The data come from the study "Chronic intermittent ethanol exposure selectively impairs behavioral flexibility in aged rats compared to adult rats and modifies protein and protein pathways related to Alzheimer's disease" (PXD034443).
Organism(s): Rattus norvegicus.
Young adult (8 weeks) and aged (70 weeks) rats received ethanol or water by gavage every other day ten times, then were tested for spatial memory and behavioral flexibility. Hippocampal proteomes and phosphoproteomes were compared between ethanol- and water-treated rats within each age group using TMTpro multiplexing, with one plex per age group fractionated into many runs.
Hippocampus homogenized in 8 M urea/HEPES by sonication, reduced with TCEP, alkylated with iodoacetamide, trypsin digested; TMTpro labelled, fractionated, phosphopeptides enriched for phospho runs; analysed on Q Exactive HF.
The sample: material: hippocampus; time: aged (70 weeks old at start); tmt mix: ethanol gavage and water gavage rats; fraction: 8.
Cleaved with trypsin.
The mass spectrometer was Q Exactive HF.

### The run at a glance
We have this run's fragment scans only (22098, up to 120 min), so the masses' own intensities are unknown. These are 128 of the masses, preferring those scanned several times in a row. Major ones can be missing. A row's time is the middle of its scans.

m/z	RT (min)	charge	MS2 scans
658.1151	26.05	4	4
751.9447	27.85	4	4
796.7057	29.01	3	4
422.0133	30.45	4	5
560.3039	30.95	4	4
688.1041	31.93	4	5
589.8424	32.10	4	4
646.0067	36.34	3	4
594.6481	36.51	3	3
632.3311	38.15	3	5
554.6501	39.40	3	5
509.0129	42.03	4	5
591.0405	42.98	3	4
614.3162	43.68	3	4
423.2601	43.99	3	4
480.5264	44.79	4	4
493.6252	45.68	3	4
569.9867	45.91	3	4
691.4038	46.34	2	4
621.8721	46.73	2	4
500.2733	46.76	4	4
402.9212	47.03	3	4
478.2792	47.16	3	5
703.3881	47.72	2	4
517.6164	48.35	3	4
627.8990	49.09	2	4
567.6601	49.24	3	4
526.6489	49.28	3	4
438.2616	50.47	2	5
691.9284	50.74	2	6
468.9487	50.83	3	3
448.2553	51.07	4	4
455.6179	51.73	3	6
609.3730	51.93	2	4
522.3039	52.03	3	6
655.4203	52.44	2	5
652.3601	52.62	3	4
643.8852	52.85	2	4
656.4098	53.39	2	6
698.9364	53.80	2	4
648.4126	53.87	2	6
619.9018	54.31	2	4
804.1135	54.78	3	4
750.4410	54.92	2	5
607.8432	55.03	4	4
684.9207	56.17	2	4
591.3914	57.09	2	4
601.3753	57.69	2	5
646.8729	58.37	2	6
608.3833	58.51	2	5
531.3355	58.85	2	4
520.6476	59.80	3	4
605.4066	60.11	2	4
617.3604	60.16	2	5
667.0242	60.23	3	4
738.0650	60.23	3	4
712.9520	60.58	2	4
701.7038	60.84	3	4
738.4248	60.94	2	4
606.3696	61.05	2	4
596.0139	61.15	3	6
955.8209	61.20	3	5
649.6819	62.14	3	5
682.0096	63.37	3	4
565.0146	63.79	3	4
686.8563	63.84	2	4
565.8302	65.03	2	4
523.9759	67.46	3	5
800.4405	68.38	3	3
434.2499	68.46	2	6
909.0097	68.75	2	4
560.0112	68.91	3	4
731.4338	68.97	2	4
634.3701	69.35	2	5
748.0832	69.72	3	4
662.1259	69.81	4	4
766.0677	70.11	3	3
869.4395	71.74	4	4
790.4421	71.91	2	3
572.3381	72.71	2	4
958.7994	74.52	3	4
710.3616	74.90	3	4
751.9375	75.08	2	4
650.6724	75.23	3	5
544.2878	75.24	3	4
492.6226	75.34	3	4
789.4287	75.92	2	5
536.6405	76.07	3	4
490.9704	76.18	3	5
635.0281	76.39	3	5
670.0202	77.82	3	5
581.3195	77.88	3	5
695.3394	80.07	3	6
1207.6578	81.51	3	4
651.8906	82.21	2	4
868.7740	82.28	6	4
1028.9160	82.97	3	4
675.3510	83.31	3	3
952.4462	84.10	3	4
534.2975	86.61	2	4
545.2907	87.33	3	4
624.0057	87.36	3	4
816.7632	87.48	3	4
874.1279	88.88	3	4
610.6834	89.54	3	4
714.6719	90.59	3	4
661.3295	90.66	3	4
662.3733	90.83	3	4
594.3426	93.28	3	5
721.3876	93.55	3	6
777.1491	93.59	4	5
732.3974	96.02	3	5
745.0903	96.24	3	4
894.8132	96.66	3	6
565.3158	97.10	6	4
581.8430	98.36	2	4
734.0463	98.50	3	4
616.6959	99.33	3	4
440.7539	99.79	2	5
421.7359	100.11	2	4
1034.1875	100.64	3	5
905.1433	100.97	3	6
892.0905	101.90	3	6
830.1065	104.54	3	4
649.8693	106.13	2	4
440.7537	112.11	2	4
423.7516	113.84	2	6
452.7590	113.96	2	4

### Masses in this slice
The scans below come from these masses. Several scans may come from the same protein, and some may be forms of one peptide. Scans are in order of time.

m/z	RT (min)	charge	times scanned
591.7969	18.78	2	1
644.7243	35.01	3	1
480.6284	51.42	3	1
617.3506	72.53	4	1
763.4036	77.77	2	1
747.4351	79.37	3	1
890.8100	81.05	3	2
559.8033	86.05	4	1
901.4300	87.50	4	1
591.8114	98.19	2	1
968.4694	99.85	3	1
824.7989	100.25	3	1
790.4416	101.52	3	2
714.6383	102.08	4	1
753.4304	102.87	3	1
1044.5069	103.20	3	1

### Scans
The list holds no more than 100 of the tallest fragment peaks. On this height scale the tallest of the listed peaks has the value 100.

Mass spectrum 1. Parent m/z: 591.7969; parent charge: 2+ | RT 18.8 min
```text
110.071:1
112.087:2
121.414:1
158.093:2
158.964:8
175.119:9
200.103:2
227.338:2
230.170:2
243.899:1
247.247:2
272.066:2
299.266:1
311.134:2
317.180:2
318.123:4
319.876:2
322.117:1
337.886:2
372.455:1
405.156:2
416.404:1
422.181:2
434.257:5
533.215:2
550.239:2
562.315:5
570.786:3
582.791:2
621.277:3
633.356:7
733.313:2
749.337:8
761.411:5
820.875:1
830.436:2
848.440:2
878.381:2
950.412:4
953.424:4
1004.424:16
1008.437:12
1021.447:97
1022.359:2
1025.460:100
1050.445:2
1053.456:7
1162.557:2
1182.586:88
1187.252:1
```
Call: [TMTpro]-EQAQSC[Carbamidomethyl]R
Match probability: 90%
From: Spectrin alpha chain, non-erythrocytic 1 (Sptan1, P16086)
Assignments: [(112.087, "immonium R-NH3"), (158.093, "y1-NH3+"), (175.119, "y1+"), (318.123, "y2-NH3+"), (405.156, "y3-NH3+"), (422.181, "y3+"), (434.257, "b1+"), (533.215, "y4-NH3+"), (550.239, "y4+"), (562.315, "b2+"), (582.791, "prec-H2O++"), (621.277, "y5+"), (633.356, "b3+"), (749.337, "y6+"), (761.411, "b4+"), (830.436, "b5-H2O+"), (848.440, "b5+"), (1182.586, "prec+")]

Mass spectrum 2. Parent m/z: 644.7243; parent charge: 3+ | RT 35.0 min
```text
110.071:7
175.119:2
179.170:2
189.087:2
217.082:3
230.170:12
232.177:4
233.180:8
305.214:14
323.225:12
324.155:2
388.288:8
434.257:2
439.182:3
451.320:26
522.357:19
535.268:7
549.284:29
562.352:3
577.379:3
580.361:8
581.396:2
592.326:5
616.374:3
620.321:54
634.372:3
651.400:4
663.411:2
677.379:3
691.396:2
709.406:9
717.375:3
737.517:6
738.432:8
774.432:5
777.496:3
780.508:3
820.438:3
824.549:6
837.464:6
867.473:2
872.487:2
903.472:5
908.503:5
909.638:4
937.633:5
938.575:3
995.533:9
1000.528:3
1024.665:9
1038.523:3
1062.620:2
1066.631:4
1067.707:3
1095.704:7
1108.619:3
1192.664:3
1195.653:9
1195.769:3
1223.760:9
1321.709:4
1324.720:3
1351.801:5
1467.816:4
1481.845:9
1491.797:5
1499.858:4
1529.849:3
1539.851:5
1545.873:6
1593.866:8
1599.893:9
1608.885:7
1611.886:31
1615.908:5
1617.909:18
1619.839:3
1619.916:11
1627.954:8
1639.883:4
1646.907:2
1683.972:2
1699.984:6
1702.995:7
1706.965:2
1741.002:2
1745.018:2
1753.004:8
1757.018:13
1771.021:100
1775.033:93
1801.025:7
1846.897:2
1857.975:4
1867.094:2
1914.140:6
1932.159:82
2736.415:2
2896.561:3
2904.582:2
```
Call: [TMTpro]-K[TMTpro]SLSAQEEK[TMTpro]
Match probability: 99%
From: Spectrin alpha chain, non-erythrocytic 1 (Sptan1, P16086)
Assignments: [(305.214, "cleaved tag"), (451.320, "y1+"), (562.352, "y2-H2O+"), (580.361, "y2+"), (691.396, "y3-H2O+"), (709.406, "y3+"), (737.517, "b1+"), (820.438, "y4-NH3+"), (824.549, "b2+"), (837.464, "y4+"), (908.503, "y5+"), (909.638, "a3+"), (937.633, "b3+"), (995.533, "y6+"), (1024.665, "b4+"), (1067.707, "a5+"), (1095.704, "b5+"), (1108.619, "y7+"), (1195.653, "y8+"), (1195.769, "a6+"), (1223.760, "b6+"), (1481.845, "b8+"), (1932.159, "prec+")]

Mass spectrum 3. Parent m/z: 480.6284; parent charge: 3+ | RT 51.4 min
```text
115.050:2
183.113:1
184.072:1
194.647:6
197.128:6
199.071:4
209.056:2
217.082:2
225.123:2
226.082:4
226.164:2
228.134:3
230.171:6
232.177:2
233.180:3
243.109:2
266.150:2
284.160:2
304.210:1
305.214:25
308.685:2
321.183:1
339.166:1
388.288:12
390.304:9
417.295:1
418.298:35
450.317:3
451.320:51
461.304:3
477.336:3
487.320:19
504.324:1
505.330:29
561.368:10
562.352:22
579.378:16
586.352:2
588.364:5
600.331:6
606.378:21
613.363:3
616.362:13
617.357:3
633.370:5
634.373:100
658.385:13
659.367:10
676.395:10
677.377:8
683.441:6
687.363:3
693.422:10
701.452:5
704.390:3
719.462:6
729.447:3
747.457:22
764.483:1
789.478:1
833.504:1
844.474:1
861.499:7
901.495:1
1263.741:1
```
Call: [TMTpro]-LSELNQK[TMTpro]
Match probability: 99%
From: Spectrin alpha chain, non-erythrocytic 1 (Sptan1, P16086)
Assignments: [(199.071, "int. SE-H2O"), (217.082, "int. SE"), (226.164, "y1++"), (228.134, "int. LN"), (243.109, "int. NQ"), (305.214, "cleaved tag"), (390.304, "a1+"), (418.298, "b1+"), (451.320, "y1+"), (477.336, "a2+"), (487.320, "b2-H2O+"), (505.330, "b2+"), (561.368, "y2-H2O+"), (562.352, "y2-NH3+"), (579.378, "y2+"), (606.378, "a3+"), (616.362, "b3-H2O+"), (634.373, "b3+"), (676.395, "y3-NH3+"), (693.422, "y3+"), (719.462, "a4+"), (729.447, "b4-H2O+"), (747.457, "b4+"), (789.478, "y4-NH3+"), (833.504, "a5+"), (844.474, "b5-NH3+"), (861.499, "b5+")]

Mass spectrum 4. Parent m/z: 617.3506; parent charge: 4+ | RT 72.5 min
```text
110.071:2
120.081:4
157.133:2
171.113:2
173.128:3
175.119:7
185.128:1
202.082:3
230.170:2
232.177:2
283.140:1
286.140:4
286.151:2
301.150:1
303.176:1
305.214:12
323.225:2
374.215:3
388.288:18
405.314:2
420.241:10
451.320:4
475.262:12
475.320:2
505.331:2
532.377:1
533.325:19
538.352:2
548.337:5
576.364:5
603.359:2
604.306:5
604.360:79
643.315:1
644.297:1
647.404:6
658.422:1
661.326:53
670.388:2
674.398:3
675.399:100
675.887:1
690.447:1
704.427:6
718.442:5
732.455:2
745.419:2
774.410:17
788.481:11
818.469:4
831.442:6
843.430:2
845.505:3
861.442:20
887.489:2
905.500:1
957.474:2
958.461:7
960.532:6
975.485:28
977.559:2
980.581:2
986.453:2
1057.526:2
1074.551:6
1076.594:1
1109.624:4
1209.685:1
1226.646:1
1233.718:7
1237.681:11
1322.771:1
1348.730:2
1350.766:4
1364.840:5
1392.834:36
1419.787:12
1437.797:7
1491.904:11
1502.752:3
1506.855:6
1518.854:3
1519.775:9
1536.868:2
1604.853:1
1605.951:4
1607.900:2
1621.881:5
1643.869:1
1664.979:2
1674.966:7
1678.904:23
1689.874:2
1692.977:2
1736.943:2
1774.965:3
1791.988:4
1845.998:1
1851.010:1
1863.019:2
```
Call: [TMTpro]-DLAALGDK[TMTpro]VNSLGETAQR
Match probability: 99%
From: Spectrin alpha chain, non-erythrocytic 1 (Sptan1, P16086)
Assignments: [(157.133, "int. LA-CO"), (171.113, "int. LG"), (175.119, "y1+"), (185.128, "int. LA"), (202.082, "int. NS"), (283.140, "int. VNS-H2O"), (286.140, "int. LGD"), (286.151, "y2-NH3+"), (301.150, "int. VNS"), (303.176, "y2+"), (305.214, "cleaved tag"), (374.215, "y3+"), (420.241, "b1+"), (475.262, "y4+"), (505.331, "a2+"), (532.377, "int. K[TMTpro]V"), (533.325, "b2+"), (548.337, "int. DK[TMTpro]"), (576.364, "a3+"), (604.306, "y5+"), (604.360, "b3+"), (643.315, "y6-H2O+"), (644.297, "y6-NH3+"), (647.404, "a4+"), (661.326, "y6+"), (675.399, "b4+"), (704.427, "int. GDK[TMTpro]V"), (718.442, "int. LGDK[TMTpro]"), (745.419, "y11-NH3++"), (774.410, "y7+"), (788.481, "b5+"), (831.442, "y13-NH3++"), (843.430, "y8-H2O+"), (845.505, "b6+"), (861.442, "y8+"), (887.489, "y14-H2O++"), (957.474, "y9-H2O+"), (958.461, "y9-NH3+"), (960.532, "b7+"), (975.485, "y9+"), (1057.526, "y10-NH3+"), (1074.551, "y10+"), (1364.840, "a8+"), (1392.834, "b8+"), (1491.904, "b9+"), (1506.855, "y11+"), (1604.853, "y12-NH3+"), (1605.951, "b10+"), (1621.881, "y12+"), (1664.979, "a11+"), (1674.966, "b11-H2O+"), (1678.904, "y13+"), (1692.977, "b11+"), (1774.965, "y14-NH3+"), (1791.988, "y14+"), (1845.998, "y15-NH3+"), (1863.019, "y15+")]

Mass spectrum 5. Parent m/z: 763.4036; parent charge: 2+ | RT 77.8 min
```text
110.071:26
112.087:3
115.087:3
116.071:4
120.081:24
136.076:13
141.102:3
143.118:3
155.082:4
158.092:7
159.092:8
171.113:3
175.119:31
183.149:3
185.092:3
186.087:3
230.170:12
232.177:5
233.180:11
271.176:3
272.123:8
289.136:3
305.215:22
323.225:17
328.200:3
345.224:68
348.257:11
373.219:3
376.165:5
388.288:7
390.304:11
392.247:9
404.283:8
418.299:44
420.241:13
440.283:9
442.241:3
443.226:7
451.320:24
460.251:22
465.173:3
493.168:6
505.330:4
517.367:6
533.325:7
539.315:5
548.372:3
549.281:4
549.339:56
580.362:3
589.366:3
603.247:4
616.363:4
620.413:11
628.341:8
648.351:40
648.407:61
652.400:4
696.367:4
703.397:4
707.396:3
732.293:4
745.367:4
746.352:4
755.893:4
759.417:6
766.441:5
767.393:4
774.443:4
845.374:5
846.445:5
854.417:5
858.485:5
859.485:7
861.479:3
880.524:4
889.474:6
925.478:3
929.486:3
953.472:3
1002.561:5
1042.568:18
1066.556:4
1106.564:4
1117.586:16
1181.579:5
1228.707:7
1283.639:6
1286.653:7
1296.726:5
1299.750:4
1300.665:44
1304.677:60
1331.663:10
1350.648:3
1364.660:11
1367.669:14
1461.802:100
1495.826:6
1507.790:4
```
Call: [TMTpro]-DLM[Oxidation]SWIN[Deamidated]GIR
Match probability: 99%
From: Spectrin alpha chain, non-erythrocytic 1 (Sptan1, P16086)
Assignments: [(112.087, "immonium R-NH3"), (158.092, "y1-NH3+"), (159.092, "immonium W"), (175.119, "y1+"), (271.176, "y2-NH3+"), (305.215, "cleaved tag"), (328.200, "y3-NH3+"), (345.224, "y3+"), (392.247, "a1+"), (420.241, "b1+"), (442.241, "y4-H2O+"), (443.226, "y4-NH3+"), (460.251, "y4+"), (505.330, "a2+"), (533.325, "b2+"), (616.363, "b3-CH4SO+"), (703.397, "b4-CH4SO+"), (759.417, "y6+"), (767.393, "b4+"), (846.445, "y7+"), (889.474, "b5-CH4SO+"), (925.478, "a5+"), (929.486, "y8-CH4SO+"), (953.472, "b5+"), (1002.561, "b6-CH4SO+"), (1042.568, "y9-CH4SO+"), (1066.556, "b6+"), (1106.564, "y9+"), (1117.586, "b7-CH4SO+"), (1181.579, "b7+")]

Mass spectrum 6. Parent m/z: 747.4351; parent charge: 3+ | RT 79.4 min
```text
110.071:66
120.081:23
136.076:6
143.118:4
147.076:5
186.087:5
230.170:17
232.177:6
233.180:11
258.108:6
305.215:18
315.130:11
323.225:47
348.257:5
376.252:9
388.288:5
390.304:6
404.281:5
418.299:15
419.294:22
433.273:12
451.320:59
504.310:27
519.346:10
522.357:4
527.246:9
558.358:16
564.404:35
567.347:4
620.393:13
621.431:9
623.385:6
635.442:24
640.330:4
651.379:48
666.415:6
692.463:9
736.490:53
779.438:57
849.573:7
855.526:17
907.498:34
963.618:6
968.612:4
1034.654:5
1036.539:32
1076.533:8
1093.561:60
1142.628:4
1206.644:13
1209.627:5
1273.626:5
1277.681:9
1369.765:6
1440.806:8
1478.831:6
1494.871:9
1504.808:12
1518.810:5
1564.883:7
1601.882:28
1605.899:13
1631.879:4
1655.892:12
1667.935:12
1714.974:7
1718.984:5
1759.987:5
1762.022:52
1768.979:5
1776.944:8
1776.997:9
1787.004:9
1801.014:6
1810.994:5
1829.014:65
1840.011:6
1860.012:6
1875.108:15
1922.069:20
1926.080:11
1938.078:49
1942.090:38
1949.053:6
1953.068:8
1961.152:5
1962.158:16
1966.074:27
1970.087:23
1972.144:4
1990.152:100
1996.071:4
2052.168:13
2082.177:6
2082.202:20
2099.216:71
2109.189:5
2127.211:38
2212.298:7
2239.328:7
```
Call: [TMTpro]-QAFQQEGIANITALK[TMTpro]
Match probability: 99%
From: Spectrin alpha chain, non-erythrocytic 1 (Sptan1, P16086)
Assignments: [(120.081, "immonium F"), (305.215, "cleaved tag"), (315.130, "int. QEG"), (433.273, "b1+"), (451.320, "y1+"), (504.310, "b2+"), (564.404, "y2+"), (623.385, "a3+"), (635.442, "y3+"), (651.379, "b3+"), (736.490, "y4+"), (779.438, "b4+"), (849.573, "y5+"), (907.498, "b5+"), (963.618, "y6+"), (1034.654, "y7+"), (1036.539, "b6+"), (1076.533, "b7-NH3+"), (1093.561, "b7+"), (1206.644, "b8+"), (1277.681, "b9+"), (1504.808, "b11+"), (1718.984, "y13-H2O+")]

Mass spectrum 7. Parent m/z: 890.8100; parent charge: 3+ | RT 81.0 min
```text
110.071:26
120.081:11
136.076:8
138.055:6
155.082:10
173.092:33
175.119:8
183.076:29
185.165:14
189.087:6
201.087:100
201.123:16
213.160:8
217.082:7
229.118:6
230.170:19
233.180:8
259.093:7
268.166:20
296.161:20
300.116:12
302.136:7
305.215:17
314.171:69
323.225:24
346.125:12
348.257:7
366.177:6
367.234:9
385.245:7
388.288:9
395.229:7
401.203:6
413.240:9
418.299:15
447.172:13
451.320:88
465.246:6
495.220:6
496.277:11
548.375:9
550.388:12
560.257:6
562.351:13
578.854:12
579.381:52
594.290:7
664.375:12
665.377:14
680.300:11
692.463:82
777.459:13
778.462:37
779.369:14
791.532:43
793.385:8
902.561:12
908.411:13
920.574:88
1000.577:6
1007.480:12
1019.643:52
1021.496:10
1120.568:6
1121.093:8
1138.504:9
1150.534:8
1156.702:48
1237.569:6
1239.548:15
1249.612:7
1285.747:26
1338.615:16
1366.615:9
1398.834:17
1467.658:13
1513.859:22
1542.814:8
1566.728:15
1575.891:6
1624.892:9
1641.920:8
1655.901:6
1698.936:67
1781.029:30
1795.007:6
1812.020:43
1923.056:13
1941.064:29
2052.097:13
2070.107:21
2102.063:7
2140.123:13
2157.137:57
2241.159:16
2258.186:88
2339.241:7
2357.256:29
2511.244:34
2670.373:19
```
Call: EAIVTSEELGQDLEHVEVLQK[TMTpro]
Match probability: 99%
From: Spectrin alpha chain, non-erythrocytic 1 (Sptan1, P16086)
Assignments: [(110.071, "immonium H"), (173.092, "a2+"), (183.076, "b2-H2O+"), (185.165, "int. IV-CO"), (189.087, "int. TS"), (201.087, "b2+"), (201.123, "int. VT"), (213.160, "int. IV"), (217.082, "int. SE"), (229.118, "int. DL"), (259.093, "int. EE"), (296.161, "b3-H2O+"), (305.215, "cleaved tag"), (314.171, "b3+"), (346.125, "int. SEE"), (366.177, "int. EHV"), (385.245, "a4+"), (395.229, "b4-H2O+"), (413.240, "b4+"), (447.172, "int. TSEE"), (451.320, "y1+"), (465.246, "int. HVEV"), (495.220, "int. DLEH"), (496.277, "b5-H2O+"), (562.351, "y2-NH3+"), (578.854, "y7++"), (579.381, "y2+"), (692.463, "y3+"), (791.532, "y4+"), (902.561, "y5-H2O+"), (920.574, "y5+"), (1019.643, "y6+"), (1121.093, "y17-NH3++"), (1156.702, "y7+"), (1285.747, "y8+"), (1398.834, "y9+"), (1513.859, "y10+"), (1624.892, "y11-NH3+"), (1641.920, "y11+"), (1698.936, "y12+"), (1795.007, "y13-NH3+"), (1812.020, "y13+"), (1923.056, "y14-H2O+"), (1941.064, "y14+"), (2052.097, "y15-H2O+"), (2070.107, "y15+"), (2140.123, "y16-NH3+"), (2157.137, "y16+"), (2241.159, "y17-NH3+"), (2258.186, "y17+"), (2339.241, "y18-H2O+"), (2357.256, "y18+")]

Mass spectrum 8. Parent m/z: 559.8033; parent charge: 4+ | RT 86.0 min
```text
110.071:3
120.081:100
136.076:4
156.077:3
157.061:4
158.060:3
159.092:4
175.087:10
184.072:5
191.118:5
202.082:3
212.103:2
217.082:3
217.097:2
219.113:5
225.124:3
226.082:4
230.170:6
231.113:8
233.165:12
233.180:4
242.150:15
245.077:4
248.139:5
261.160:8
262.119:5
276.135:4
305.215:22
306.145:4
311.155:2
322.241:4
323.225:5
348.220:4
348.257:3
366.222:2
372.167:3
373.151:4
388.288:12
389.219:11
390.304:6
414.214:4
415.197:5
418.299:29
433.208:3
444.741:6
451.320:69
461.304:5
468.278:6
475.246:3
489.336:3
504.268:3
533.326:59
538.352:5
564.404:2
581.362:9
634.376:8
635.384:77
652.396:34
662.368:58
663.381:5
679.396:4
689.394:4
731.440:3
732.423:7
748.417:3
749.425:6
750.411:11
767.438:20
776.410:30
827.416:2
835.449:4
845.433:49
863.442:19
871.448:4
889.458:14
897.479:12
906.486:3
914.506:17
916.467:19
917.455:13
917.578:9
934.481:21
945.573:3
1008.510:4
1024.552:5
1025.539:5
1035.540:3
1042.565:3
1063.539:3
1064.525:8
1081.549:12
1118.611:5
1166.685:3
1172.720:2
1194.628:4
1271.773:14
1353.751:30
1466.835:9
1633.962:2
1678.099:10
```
Call: [TMTpro]-LDENSAFLQFNW[Oxidation]K[TMTpro]
Match probability: 75%
Lower-ranked matches: another sequence or form (25%)
From: Spectrin alpha chain, non-erythrocytic 1 (Sptan1, P16086), if the peptide is right
Assignments: [(120.081, "immonium F"), (159.092, "immonium W"), (184.072, "int. NS-H2O"), (191.118, "int. AF-CO"), (202.082, "int. NS"), (217.082, "int. DE-CO"), (219.113, "int. AF"), (233.165, "int. FL-CO"), (242.150, "int. LQ"), (245.077, "int. DE"), (248.139, "int. QF-CO"), (261.160, "int. FL"), (262.119, "int. FN"), (276.135, "int. QF"), (305.215, "cleaved tag"), (306.145, "int. SAF"), (389.219, "int. FLQ"), (390.304, "a1+"), (418.299, "b1+"), (451.320, "y1+"), (533.326, "b2+"), (634.376, "a3+"), (635.384, "y2-H2O+"), (662.368, "b3+"), (748.417, "a4+"), (749.425, "y3-H2O+"), (750.411, "y3-NH3+"), (767.438, "y3+"), (776.410, "b4+"), (835.449, "a5+"), (845.433, "b5-H2O+"), (863.442, "b5+"), (897.479, "y4-NH3+"), (906.486, "a6+"), (914.506, "y4+"), (916.467, "b6-H2O+"), (917.455, "b6-NH3+"), (934.481, "b6+"), (1025.539, "y5-NH3+"), (1042.565, "y5+"), (1063.539, "b7-H2O+"), (1064.525, "b7-NH3+"), (1081.549, "b7+"), (1194.628, "b8+")]

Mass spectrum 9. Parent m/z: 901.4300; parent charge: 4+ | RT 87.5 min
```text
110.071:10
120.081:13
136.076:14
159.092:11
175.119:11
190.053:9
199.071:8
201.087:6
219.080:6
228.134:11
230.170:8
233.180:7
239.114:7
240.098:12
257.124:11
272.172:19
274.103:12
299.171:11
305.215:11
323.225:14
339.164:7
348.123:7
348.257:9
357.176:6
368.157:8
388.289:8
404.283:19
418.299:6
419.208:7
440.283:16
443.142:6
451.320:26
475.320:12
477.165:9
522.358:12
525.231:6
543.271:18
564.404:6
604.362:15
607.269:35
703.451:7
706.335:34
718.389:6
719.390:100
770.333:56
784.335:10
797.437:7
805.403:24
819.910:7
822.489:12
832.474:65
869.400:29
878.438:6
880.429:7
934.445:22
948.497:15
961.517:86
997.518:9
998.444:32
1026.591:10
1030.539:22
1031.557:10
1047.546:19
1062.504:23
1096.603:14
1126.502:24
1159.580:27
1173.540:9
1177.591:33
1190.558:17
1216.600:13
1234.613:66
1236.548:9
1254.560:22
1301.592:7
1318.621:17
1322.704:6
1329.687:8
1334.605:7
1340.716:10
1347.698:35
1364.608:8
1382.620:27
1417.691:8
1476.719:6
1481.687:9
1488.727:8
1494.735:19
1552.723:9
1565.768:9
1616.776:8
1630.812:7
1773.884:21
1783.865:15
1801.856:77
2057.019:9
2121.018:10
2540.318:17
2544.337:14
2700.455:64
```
Call: [TMTpro]-VAEDLESEGLM[Oxidation]AEEVQAVQQQEVYGMM[Oxidation]PR
Match probability: 95%
From: Spectrin alpha chain, non-erythrocytic 1 (Sptan1, P16086)
Assignments: [(136.076, "immonium Y"), (175.119, "y1+"), (201.087, "int. AE"), (219.080, "int. M[Oxidation]A"), (228.134, "int. VQ"), (257.124, "int. QQ"), (272.172, "y2+"), (274.103, "int. SEG"), (299.171, "int. VQA"), (305.215, "cleaved tag"), (339.164, "int. EVQ-H2O"), (348.123, "int. M[Oxidation]AE"), (357.176, "int. EVQ"), (404.283, "b1+"), (419.208, "y3+"), (475.320, "b2+"), (477.165, "int. M[Oxidation]AEE"), (543.271, "y5-CH4SO+"), (604.362, "b3+"), (607.269, "y5+"), (706.335, "y6-CH4SO+"), (719.390, "b4+"), (770.333, "y6+"), (805.403, "y7-CH4SO+"), (832.474, "b5+"), (869.400, "y7+"), (934.445, "y8-CH4SO+"), (961.517, "b6+"), (998.444, "y8+"), (1030.539, "b7-H2O+"), (1062.504, "y9-CH4SO+"), (1126.502, "y9+"), (1159.580, "b8-H2O+"), (1177.591, "b8+"), (1190.558, "y10-CH4SO+"), (1216.600, "b9-H2O+"), (1234.613, "b9+"), (1236.548, "y10-H2O+"), (1254.560, "y10+"), (1318.621, "y11-CH4SO+"), (1329.687, "b10-H2O+"), (1347.698, "b10+"), (1364.608, "y11-H2O+"), (1382.620, "y11+"), (1417.691, "y12-CH4SO+"), (1476.719, "b11-H2O+"), (1481.687, "y12+"), (1488.727, "y13-CH4SO+"), (1494.735, "b11+"), (1552.723, "y13+"), (1565.768, "b12+"), (1616.776, "y14-CH4SO+"), (1630.812, "b13-CH4SO+"), (1801.856, "prec++")]

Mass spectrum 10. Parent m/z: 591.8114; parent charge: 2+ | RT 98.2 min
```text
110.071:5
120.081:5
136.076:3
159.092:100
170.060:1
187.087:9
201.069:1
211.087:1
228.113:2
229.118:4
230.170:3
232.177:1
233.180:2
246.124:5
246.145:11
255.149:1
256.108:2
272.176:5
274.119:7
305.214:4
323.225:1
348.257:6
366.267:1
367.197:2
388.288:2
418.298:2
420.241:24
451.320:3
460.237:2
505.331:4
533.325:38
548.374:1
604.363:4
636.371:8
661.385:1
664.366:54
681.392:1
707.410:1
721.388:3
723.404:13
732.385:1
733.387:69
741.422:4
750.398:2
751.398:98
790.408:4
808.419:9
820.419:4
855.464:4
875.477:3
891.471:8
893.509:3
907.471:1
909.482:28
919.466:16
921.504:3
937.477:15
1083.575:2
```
Call: [TMTpro]-DLMSWIN
Match probability: 90%
From: Spectrin alpha chain, non-erythrocytic 1 (Sptan1, P16086)
Assignments: [(159.092, "immonium W"), (229.118, "y2-NH3+"), (246.124, "int. SW-CO"), (246.145, "y2+"), (256.108, "int. SW-H2O"), (274.119, "int. SW"), (305.214, "cleaved tag"), (420.241, "b1+"), (505.331, "a2+"), (533.325, "b2+"), (636.371, "a3+"), (664.366, "b3+"), (723.404, "a4+"), (733.387, "b4-H2O+"), (751.398, "b4+"), (909.482, "a5+"), (919.466, "b5-H2O+"), (937.477, "b5+")]

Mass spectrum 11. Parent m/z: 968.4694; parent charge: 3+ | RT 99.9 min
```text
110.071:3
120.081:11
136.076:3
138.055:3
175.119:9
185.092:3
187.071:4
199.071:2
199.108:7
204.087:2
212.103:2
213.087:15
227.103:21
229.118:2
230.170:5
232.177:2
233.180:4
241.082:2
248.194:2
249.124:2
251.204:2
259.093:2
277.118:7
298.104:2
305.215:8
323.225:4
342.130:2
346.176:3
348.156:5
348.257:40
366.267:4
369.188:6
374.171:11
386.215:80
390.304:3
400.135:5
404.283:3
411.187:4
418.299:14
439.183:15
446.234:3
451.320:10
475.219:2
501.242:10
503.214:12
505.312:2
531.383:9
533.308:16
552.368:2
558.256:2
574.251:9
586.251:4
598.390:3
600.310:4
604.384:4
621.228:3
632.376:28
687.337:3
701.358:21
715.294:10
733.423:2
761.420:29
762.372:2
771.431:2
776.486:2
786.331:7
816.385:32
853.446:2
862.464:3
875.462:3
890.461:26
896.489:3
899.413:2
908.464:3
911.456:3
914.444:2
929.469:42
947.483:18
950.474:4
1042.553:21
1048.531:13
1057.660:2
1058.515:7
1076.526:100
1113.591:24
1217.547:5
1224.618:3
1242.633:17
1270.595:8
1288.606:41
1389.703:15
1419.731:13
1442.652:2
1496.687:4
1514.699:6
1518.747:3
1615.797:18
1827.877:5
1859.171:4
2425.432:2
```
Call: [TMTpro]-PMVEEGEPDPEFEAILDTVDPNR
Match probability: 99%
From: Spectrin alpha chain, non-erythrocytic 1 (Sptan1, P16086)
Assignments: [(120.081, "immonium F"), (175.119, "y1+"), (185.092, "int. PD-CO"), (187.071, "int. EG"), (199.108, "int. EP-CO"), (212.103, "int. PN"), (213.087, "int. PD"), (227.103, "int. EP"), (229.118, "int. VE"), (241.082, "int. EE-H2O"), (249.124, "int. EF-CO"), (259.093, "int. EE"), (277.118, "int. EF"), (305.215, "cleaved tag"), (342.130, "int. EPD"), (348.156, "int. FEA"), (369.188, "y3-NH3+"), (374.171, "int. PEF"), (386.215, "y3+"), (439.183, "int. EPDP"), (501.242, "y4+"), (503.214, "int. PEFE"), (505.312, "a2+"), (533.308, "b2+"), (574.251, "int. PEFEA"), (586.251, "int. PDPEF"), (600.310, "y5+"), (604.384, "a3+"), (632.376, "b3+"), (687.337, "int. PEFEAI"), (701.358, "y6+"), (715.294, "int. PDPEFE"), (733.423, "a4+"), (761.420, "b4+"), (816.385, "y7+"), (862.464, "a5+"), (890.461, "b5+"), (911.456, "y8-H2O+"), (914.444, "y16++"), (929.469, "y8+"), (947.483, "b6+"), (1042.553, "y9+"), (1048.531, "a7+"), (1058.515, "b7-H2O+"), (1076.526, "b7+"), (1113.591, "y10+"), (1224.618, "y11-H2O+"), (1242.633, "y11+"), (1270.595, "b9-H2O+"), (1288.606, "b9+"), (1389.703, "y12+"), (1496.687, "b11-H2O+"), (1514.699, "b11+"), (1518.747, "y13+"), (1615.797, "y14+"), (1827.877, "y16+")]

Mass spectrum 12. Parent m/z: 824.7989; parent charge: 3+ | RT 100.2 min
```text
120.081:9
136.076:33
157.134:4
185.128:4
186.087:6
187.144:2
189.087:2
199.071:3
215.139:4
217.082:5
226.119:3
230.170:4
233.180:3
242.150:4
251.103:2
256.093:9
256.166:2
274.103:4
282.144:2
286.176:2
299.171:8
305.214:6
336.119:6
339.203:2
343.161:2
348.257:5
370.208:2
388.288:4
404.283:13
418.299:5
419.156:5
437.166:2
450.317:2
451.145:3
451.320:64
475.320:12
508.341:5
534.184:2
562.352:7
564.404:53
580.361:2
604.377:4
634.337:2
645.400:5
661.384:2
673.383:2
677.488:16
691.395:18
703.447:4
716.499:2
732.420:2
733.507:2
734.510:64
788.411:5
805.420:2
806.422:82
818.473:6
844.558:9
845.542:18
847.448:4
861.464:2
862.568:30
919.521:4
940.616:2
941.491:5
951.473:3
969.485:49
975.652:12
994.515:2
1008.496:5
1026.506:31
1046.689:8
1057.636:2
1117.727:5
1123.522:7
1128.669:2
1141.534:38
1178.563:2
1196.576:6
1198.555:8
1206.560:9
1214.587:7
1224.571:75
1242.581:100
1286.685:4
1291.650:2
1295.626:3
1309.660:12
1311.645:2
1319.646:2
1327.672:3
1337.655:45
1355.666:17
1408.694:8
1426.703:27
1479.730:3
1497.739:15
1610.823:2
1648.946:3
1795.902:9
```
Call: [TMTpro]-VASEDYGDTLAAIQGLLK[TMTpro]
Match probability: 99%
From: Spectrin alpha chain, non-erythrocytic 1 (Sptan1, P16086)
Assignments: [(136.076, "immonium Y"), (157.134, "int. LA-CO"), (185.128, "int. LA"), (186.087, "int. QG"), (187.144, "int. TL-CO"), (189.087, "int. SE-CO"), (199.071, "int. SE-H2O"), (215.139, "int. TL"), (217.082, "int. SE"), (242.150, "int. IQ"), (256.093, "int. GDT-H2O"), (256.166, "int. LAA"), (274.103, "int. GDT"), (286.176, "int. TLA"), (299.171, "int. IQG"), (305.214, "cleaved tag"), (336.119, "int. DYG"), (370.208, "int. AIQG"), (404.283, "b1+"), (437.166, "int. YGDT"), (451.145, "int. DYGD"), (451.320, "y1+"), (475.320, "b2+"), (562.352, "b3+"), (564.404, "y2+"), (673.383, "b4-H2O+"), (677.488, "y3+"), (691.395, "b4+"), (716.499, "y4-H2O+"), (734.510, "y4+"), (788.411, "b5-H2O+"), (806.422, "b5+"), (845.542, "y5-NH3+"), (862.568, "y5+"), (941.491, "a6+"), (951.473, "b6-H2O+"), (969.485, "b6+"), (975.652, "y6+"), (1008.496, "b7-H2O+"), (1026.506, "b7+"), (1046.689, "y7+"), (1117.727, "y8+"), (1123.522, "b8-H2O+"), (1141.534, "b8+"), (1214.587, "a9+"), (1224.571, "b9-H2O+"), (1242.581, "b9+"), (1327.672, "a10+"), (1337.655, "b10-H2O+"), (1355.666, "b10+"), (1408.694, "b11-H2O+"), (1426.703, "b11+"), (1479.730, "b12-H2O+"), (1497.739, "b12+"), (1610.823, "b13+"), (1648.946, "y13-H2O+"), (1795.902, "b15+")]

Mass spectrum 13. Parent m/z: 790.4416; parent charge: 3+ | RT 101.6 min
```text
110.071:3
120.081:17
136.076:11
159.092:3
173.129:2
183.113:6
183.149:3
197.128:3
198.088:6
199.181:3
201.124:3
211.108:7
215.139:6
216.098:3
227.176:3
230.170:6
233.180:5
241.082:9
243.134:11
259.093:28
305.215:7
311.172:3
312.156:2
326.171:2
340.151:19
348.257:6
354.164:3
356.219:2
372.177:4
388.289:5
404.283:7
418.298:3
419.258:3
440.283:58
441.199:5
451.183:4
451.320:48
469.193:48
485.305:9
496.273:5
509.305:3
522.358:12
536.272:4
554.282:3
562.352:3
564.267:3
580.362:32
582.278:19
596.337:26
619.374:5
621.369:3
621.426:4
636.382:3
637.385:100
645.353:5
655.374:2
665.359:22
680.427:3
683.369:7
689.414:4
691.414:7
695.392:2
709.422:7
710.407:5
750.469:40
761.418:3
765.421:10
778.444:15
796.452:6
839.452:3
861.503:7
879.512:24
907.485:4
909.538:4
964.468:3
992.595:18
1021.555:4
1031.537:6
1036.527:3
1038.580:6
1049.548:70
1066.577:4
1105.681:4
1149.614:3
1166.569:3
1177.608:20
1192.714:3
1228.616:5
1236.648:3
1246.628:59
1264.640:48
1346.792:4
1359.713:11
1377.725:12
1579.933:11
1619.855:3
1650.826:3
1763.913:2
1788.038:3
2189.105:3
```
Call: [TMTpro]-Q[Ammonia-loss]VEELYQSLLELGEK[TMTpro]
Match probability: 60%
Lower-ranked matches: another sequence or form (40%)
From: Spectrin alpha chain, non-erythrocytic 1 (Sptan1, P16086), if the peptide is right
Assignments: [(136.076, "immonium Y"), (173.129, "int. SL-CO"), (183.113, "int. SL-H2O"), (198.088, "int. QS-H2O"), (199.181, "int. LL-CO"), (201.124, "int. SL"), (215.139, "int. EL-CO"), (216.098, "int. QS"), (227.176, "int. LL"), (241.082, "int. EE-H2O"), (243.134, "int. EL"), (259.093, "int. EE"), (305.215, "cleaved tag"), (354.164, "int. EEL-H2O"), (356.219, "int. LLE"), (372.177, "int. EEL"), (451.320, "y1+"), (562.352, "y2-H2O+"), (580.362, "y2+"), (619.374, "y3-H2O+"), (637.385, "y3+"), (750.469, "y4+"), (861.503, "y5-H2O+"), (879.512, "y5+"), (992.595, "y6+"), (1021.555, "a6+"), (1031.537, "b6-H2O+"), (1049.548, "b6+"), (1105.681, "y7+"), (1149.614, "a7+"), (1177.608, "b7+"), (1192.714, "y8+"), (1236.648, "a8+"), (1246.628, "b8-H2O+"), (1264.640, "b8+"), (1359.713, "b9-H2O+"), (1377.725, "b9+"), (1619.855, "b11+")]

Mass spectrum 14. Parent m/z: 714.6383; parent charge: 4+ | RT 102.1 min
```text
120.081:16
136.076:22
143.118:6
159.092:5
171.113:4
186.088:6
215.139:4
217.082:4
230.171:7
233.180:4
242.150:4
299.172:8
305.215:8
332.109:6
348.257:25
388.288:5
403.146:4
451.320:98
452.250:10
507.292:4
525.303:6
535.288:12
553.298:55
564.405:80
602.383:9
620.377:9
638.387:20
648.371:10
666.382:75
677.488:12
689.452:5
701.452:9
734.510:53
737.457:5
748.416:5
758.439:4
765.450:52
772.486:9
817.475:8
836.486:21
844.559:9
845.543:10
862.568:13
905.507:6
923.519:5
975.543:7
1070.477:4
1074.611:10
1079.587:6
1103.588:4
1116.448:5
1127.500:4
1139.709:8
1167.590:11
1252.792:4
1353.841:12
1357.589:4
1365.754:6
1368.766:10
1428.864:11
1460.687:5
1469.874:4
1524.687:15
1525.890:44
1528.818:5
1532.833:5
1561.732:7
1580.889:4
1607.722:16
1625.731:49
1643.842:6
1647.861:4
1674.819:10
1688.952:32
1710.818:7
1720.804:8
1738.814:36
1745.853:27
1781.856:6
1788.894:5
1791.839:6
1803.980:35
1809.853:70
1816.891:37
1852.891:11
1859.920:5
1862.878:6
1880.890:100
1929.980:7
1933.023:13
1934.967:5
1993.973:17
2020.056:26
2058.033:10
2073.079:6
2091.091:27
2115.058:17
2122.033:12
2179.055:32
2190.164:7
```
Against scan 12, this peptide measures about 383.15 Da heavier. Recurring here: that scan's y1+, y2+, y3+, y4+ and y5+. Shifted by that mass: that scan's b8+ to 1524.687 (b11+ here), b9+ to 1625.731 (b12+ here), b10+ to 1738.814 (b13+ here), b11+ to 1809.853 (b14+ here), b12+ to 1880.890 (b15+ here).
Call: [TMTpro]-M[Oxidation]TLVASEDYGDTLAAIQGLLK[TMTpro] with a sodium ion in place of a proton (+21.982 Da) (unlocalised)
Match probability: 90%
From: Spectrin alpha chain, non-erythrocytic 1 (Sptan1, P16086)
Assignments: [(136.076, "immonium Y"), (143.118, "int. VA-CO"), (171.113, "int. VA"), (186.088, "int. QG"), (215.139, "int. TL"), (217.082, "int. SE"), (242.150, "int. IQ"), (299.172, "int. IQG"), (305.215, "cleaved tag"), (332.109, "int. SED"), (403.146, "int. ASED"), (451.320, "y1+"), (452.250, "b1+"), (525.303, "a2+"), (535.288, "b2-H2O+"), (553.298, "b2+"), (564.405, "y2+"), (602.383, "b3-CH4SO+"), (638.387, "a3+"), (648.371, "b3-H2O+"), (666.382, "b3+"), (677.488, "y3+"), (701.452, "b4-CH4SO+"), (734.510, "y4+"), (737.457, "a4+"), (765.450, "b4+"), (772.486, "b5-CH4SO+"), (836.486, "b5+"), (845.543, "y5-NH3+"), (862.568, "y5+"), (905.507, "b6-H2O+"), (923.519, "b6+"), (1103.588, "b8-CH4SO+"), (1167.590, "b8+"), (1460.687, "b11-CH4SO+"), (1524.687, "b11+"), (1525.890, "y12+"), (1561.732, "b12-CH4SO+"), (1607.722, "b12-H2O+"), (1625.731, "b12+"), (1674.819, "b13-CH4SO+"), (1688.952, "y13+"), (1710.818, "a13+"), (1720.804, "b13-H2O+"), (1738.814, "b13+"), (1745.853, "b14-CH4SO+"), (1781.856, "a14+"), (1791.839, "b14-H2O+"), (1803.980, "y14+"), (1809.853, "b14+"), (1816.891, "b15-CH4SO+"), (1852.891, "a15+"), (1862.878, "b15-H2O+"), (1880.890, "b15+"), (1929.980, "b16-CH4SO+"), (1933.023, "y15+"), (1993.973, "b16+"), (2020.056, "y16+"), (2058.033, "b17-CH4SO+"), (2073.079, "y17-H2O+"), (2091.091, "y17+"), (2115.058, "b18-CH4SO+"), (2122.033, "b17+"), (2179.055, "b18+"), (2190.164, "y18+")]

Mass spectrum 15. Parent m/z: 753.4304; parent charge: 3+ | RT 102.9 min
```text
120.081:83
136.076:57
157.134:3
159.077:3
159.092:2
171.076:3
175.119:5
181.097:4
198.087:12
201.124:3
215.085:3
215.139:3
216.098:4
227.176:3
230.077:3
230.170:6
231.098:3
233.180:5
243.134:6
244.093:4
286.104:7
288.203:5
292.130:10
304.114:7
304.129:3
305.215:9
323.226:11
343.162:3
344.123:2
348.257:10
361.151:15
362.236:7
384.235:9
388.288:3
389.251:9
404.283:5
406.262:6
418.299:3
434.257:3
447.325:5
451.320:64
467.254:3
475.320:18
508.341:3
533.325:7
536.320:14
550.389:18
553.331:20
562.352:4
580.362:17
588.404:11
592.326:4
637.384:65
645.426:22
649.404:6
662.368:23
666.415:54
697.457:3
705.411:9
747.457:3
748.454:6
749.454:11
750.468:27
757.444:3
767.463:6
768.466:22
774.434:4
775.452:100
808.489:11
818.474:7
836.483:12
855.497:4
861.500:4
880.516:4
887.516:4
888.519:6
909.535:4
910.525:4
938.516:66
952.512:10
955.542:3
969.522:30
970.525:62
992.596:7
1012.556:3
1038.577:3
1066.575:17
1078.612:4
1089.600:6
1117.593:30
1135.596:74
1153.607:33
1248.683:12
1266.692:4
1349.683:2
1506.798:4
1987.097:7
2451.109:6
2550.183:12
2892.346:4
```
Call: [TMTpro]-VEELYQSLLELGEK[TMTpro]
Match probability: 99%
From: Spectrin alpha chain, non-erythrocytic 1 (Sptan1, P16086)
Assignments: [(136.076, "immonium Y"), (198.087, "int. QS-H2O"), (201.124, "int. SL"), (215.139, "int. EL-CO"), (216.098, "int. QS"), (227.176, "int. LL"), (243.134, "int. EL"), (292.130, "int. YQ"), (305.215, "cleaved tag"), (404.283, "b1+"), (451.320, "y1+"), (533.325, "b2+"), (562.352, "y2-H2O+"), (580.362, "y2+"), (637.384, "y3+"), (662.368, "b3+"), (747.457, "a4+"), (750.468, "y4+"), (757.444, "b4-H2O+"), (775.452, "b4+"), (861.500, "y5-H2O+"), (910.525, "a5+"), (938.516, "b5+"), (992.596, "y6+"), (1038.577, "a6+"), (1066.575, "b6+"), (1135.596, "b7-H2O+"), (1153.607, "b7+"), (1248.683, "b8-H2O+"), (1266.692, "b8+")]

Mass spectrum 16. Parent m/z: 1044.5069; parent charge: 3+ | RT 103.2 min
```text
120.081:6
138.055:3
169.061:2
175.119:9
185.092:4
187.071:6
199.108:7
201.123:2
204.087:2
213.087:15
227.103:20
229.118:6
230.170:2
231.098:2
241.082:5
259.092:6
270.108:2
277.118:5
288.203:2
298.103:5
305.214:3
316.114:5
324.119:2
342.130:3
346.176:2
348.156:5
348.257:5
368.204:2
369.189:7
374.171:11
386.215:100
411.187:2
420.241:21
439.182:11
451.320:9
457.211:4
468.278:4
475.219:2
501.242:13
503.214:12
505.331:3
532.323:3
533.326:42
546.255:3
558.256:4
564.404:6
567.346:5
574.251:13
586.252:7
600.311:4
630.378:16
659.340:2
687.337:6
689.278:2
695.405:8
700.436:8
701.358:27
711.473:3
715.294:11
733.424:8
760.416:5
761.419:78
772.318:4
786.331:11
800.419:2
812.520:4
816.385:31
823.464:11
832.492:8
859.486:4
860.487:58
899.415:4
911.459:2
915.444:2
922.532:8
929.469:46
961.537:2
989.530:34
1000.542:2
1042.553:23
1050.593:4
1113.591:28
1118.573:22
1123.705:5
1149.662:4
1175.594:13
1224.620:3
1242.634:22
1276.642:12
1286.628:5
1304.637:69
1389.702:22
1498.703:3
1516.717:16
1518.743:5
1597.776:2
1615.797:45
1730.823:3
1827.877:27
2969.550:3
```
Relative to scan 11, the neutral mass is about 228.11 Da heavier. Shared peaks include that scan's y8+, y9+, y10+, y11+, y12+, y13+, y14+ and y16+. Moved by the same mass: that scan's b2+ to 761.419 (b4+ here), b3+ to 860.487 (b5+ here), b4+ to 989.530 (b6+ here), b5+ to 1118.573 (b7+ here), b6+ to 1175.594 (b8+ here).
Call: [TMTpro]-DLPMVEEGEPDPEFEAILDTVDPNR
Match probability: 99%
From: Spectrin alpha chain, non-erythrocytic 1 (Sptan1, P16086)
Assignments: [(120.081, "immonium F"), (169.061, "int. EG-H2O"), (175.119, "y1+"), (185.092, "int. PD-CO"), (187.071, "int. EG"), (199.108, "int. EP-CO"), (201.123, "int. TV"), (213.087, "int. PD"), (227.103, "int. EP"), (229.118, "int. VE"), (231.098, "int. EE-CO"), (241.082, "int. EE-H2O"), (259.092, "int. EE"), (277.118, "int. EF"), (298.103, "int. EEG-H2O"), (305.214, "cleaved tag"), (316.114, "int. EEG"), (324.119, "int. EPD-H2O"), (342.130, "int. EPD"), (348.156, "int. FEA"), (368.204, "y3-H2O+"), (369.189, "y3-NH3+"), (374.171, "int. PEF"), (386.215, "y3+"), (420.241, "b1+"), (439.182, "int. EPDP"), (457.211, "int. PMVE"), (501.242, "y4+"), (503.214, "int. PEFE"), (505.331, "a2+"), (533.326, "b2+"), (574.251, "int. PEFEA"), (586.252, "int. PMVEE"), (600.311, "y5+"), (630.378, "b3+"), (687.337, "int. PEFEAI"), (701.358, "y6+"), (715.294, "int. PDPEFE"), (733.424, "a4+"), (761.419, "b4+"), (816.385, "y7+"), (832.492, "a5+"), (860.487, "b5+"), (911.459, "y8-H2O+"), (929.469, "y8+"), (961.537, "a6+"), (989.530, "b6+"), (1042.553, "y9+"), (1113.591, "y10+"), (1118.573, "b7+"), (1175.594, "b8+"), (1224.620, "y11-H2O+"), (1242.634, "y11+"), (1276.642, "a9+"), (1286.628, "b9-H2O+"), (1304.637, "b9+"), (1389.702, "y12+"), (1498.703, "b11-H2O+"), (1516.717, "b11+"), (1518.743, "y13+"), (1597.776, "y14-H2O+"), (1615.797, "y14+"), (1730.823, "y15+"), (1827.877, "y16+")]

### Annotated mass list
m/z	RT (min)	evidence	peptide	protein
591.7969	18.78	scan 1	[TMTpro]-EQAQSC[Carbamidomethyl]R	Sptan1
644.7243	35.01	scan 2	[TMTpro]-K[TMTpro]SLSAQEEK[TMTpro]	Sptan1
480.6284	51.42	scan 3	[TMTpro]-LSELNQK[TMTpro]	Sptan1
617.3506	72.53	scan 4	[TMTpro]-DLAALGDK[TMTpro]VNSLGETAQR	Sptan1
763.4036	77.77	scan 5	[TMTpro]-DLM[Oxidation]SWIN[Deamidated]GIR	Sptan1
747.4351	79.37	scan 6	[TMTpro]-QAFQQEGIANITALK[TMTpro]	Sptan1
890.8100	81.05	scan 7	EAIVTSEELGQDLEHVEVLQK[TMTpro]	Sptan1
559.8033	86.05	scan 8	[TMTpro]-LDENSAFLQFNW[Oxidation]K[TMTpro] (uncertain)	Sptan1, if the peptide is right
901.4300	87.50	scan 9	[TMTpro]-VAEDLESEGLM[Oxidation]AEEVQAVQQQEVYGMM[Oxidation]PR	Sptan1
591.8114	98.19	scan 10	[TMTpro]-DLMSWIN	Sptan1
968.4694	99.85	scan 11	[TMTpro]-PMVEEGEPDPEFEAILDTVDPNR	Sptan1
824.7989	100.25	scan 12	[TMTpro]-VASEDYGDTLAAIQGLLK[TMTpro]	Sptan1
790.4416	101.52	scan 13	[TMTpro]-Q[Ammonia-loss]VEELYQSLLELGEK[TMTpro] (uncertain)	Sptan1, if the peptide is right
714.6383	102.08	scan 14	[TMTpro]-M[Oxidation]TLVASEDYGDTLAAIQGLLK[TMTpro] + a sodium ion in place of a proton (+21.982 Da) (site open)	Sptan1
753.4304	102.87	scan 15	[TMTpro]-VEELYQSLLELGEK[TMTpro]	Sptan1
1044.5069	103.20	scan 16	[TMTpro]-DLPMVEEGEPDPEFEAILDTVDPNR	Sptan1

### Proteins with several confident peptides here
- Scans 1, 2, 3, 4, 5, 6, 7, 9, 10, 11, 12, 14, 15 and 16: 14 peptides of Spectrin alpha chain, non-erythrocytic 1 (Sptan1, P16086). These scans cover residues 169-189, 514-522, 865-871, 951-957, 1069-1082, 1153-1181, 1281-1298, 1350-1359, 1890-1910, 2026-2040 and 2358-2382 of its 2472 residues. Scans 8 and 13 may belong here too.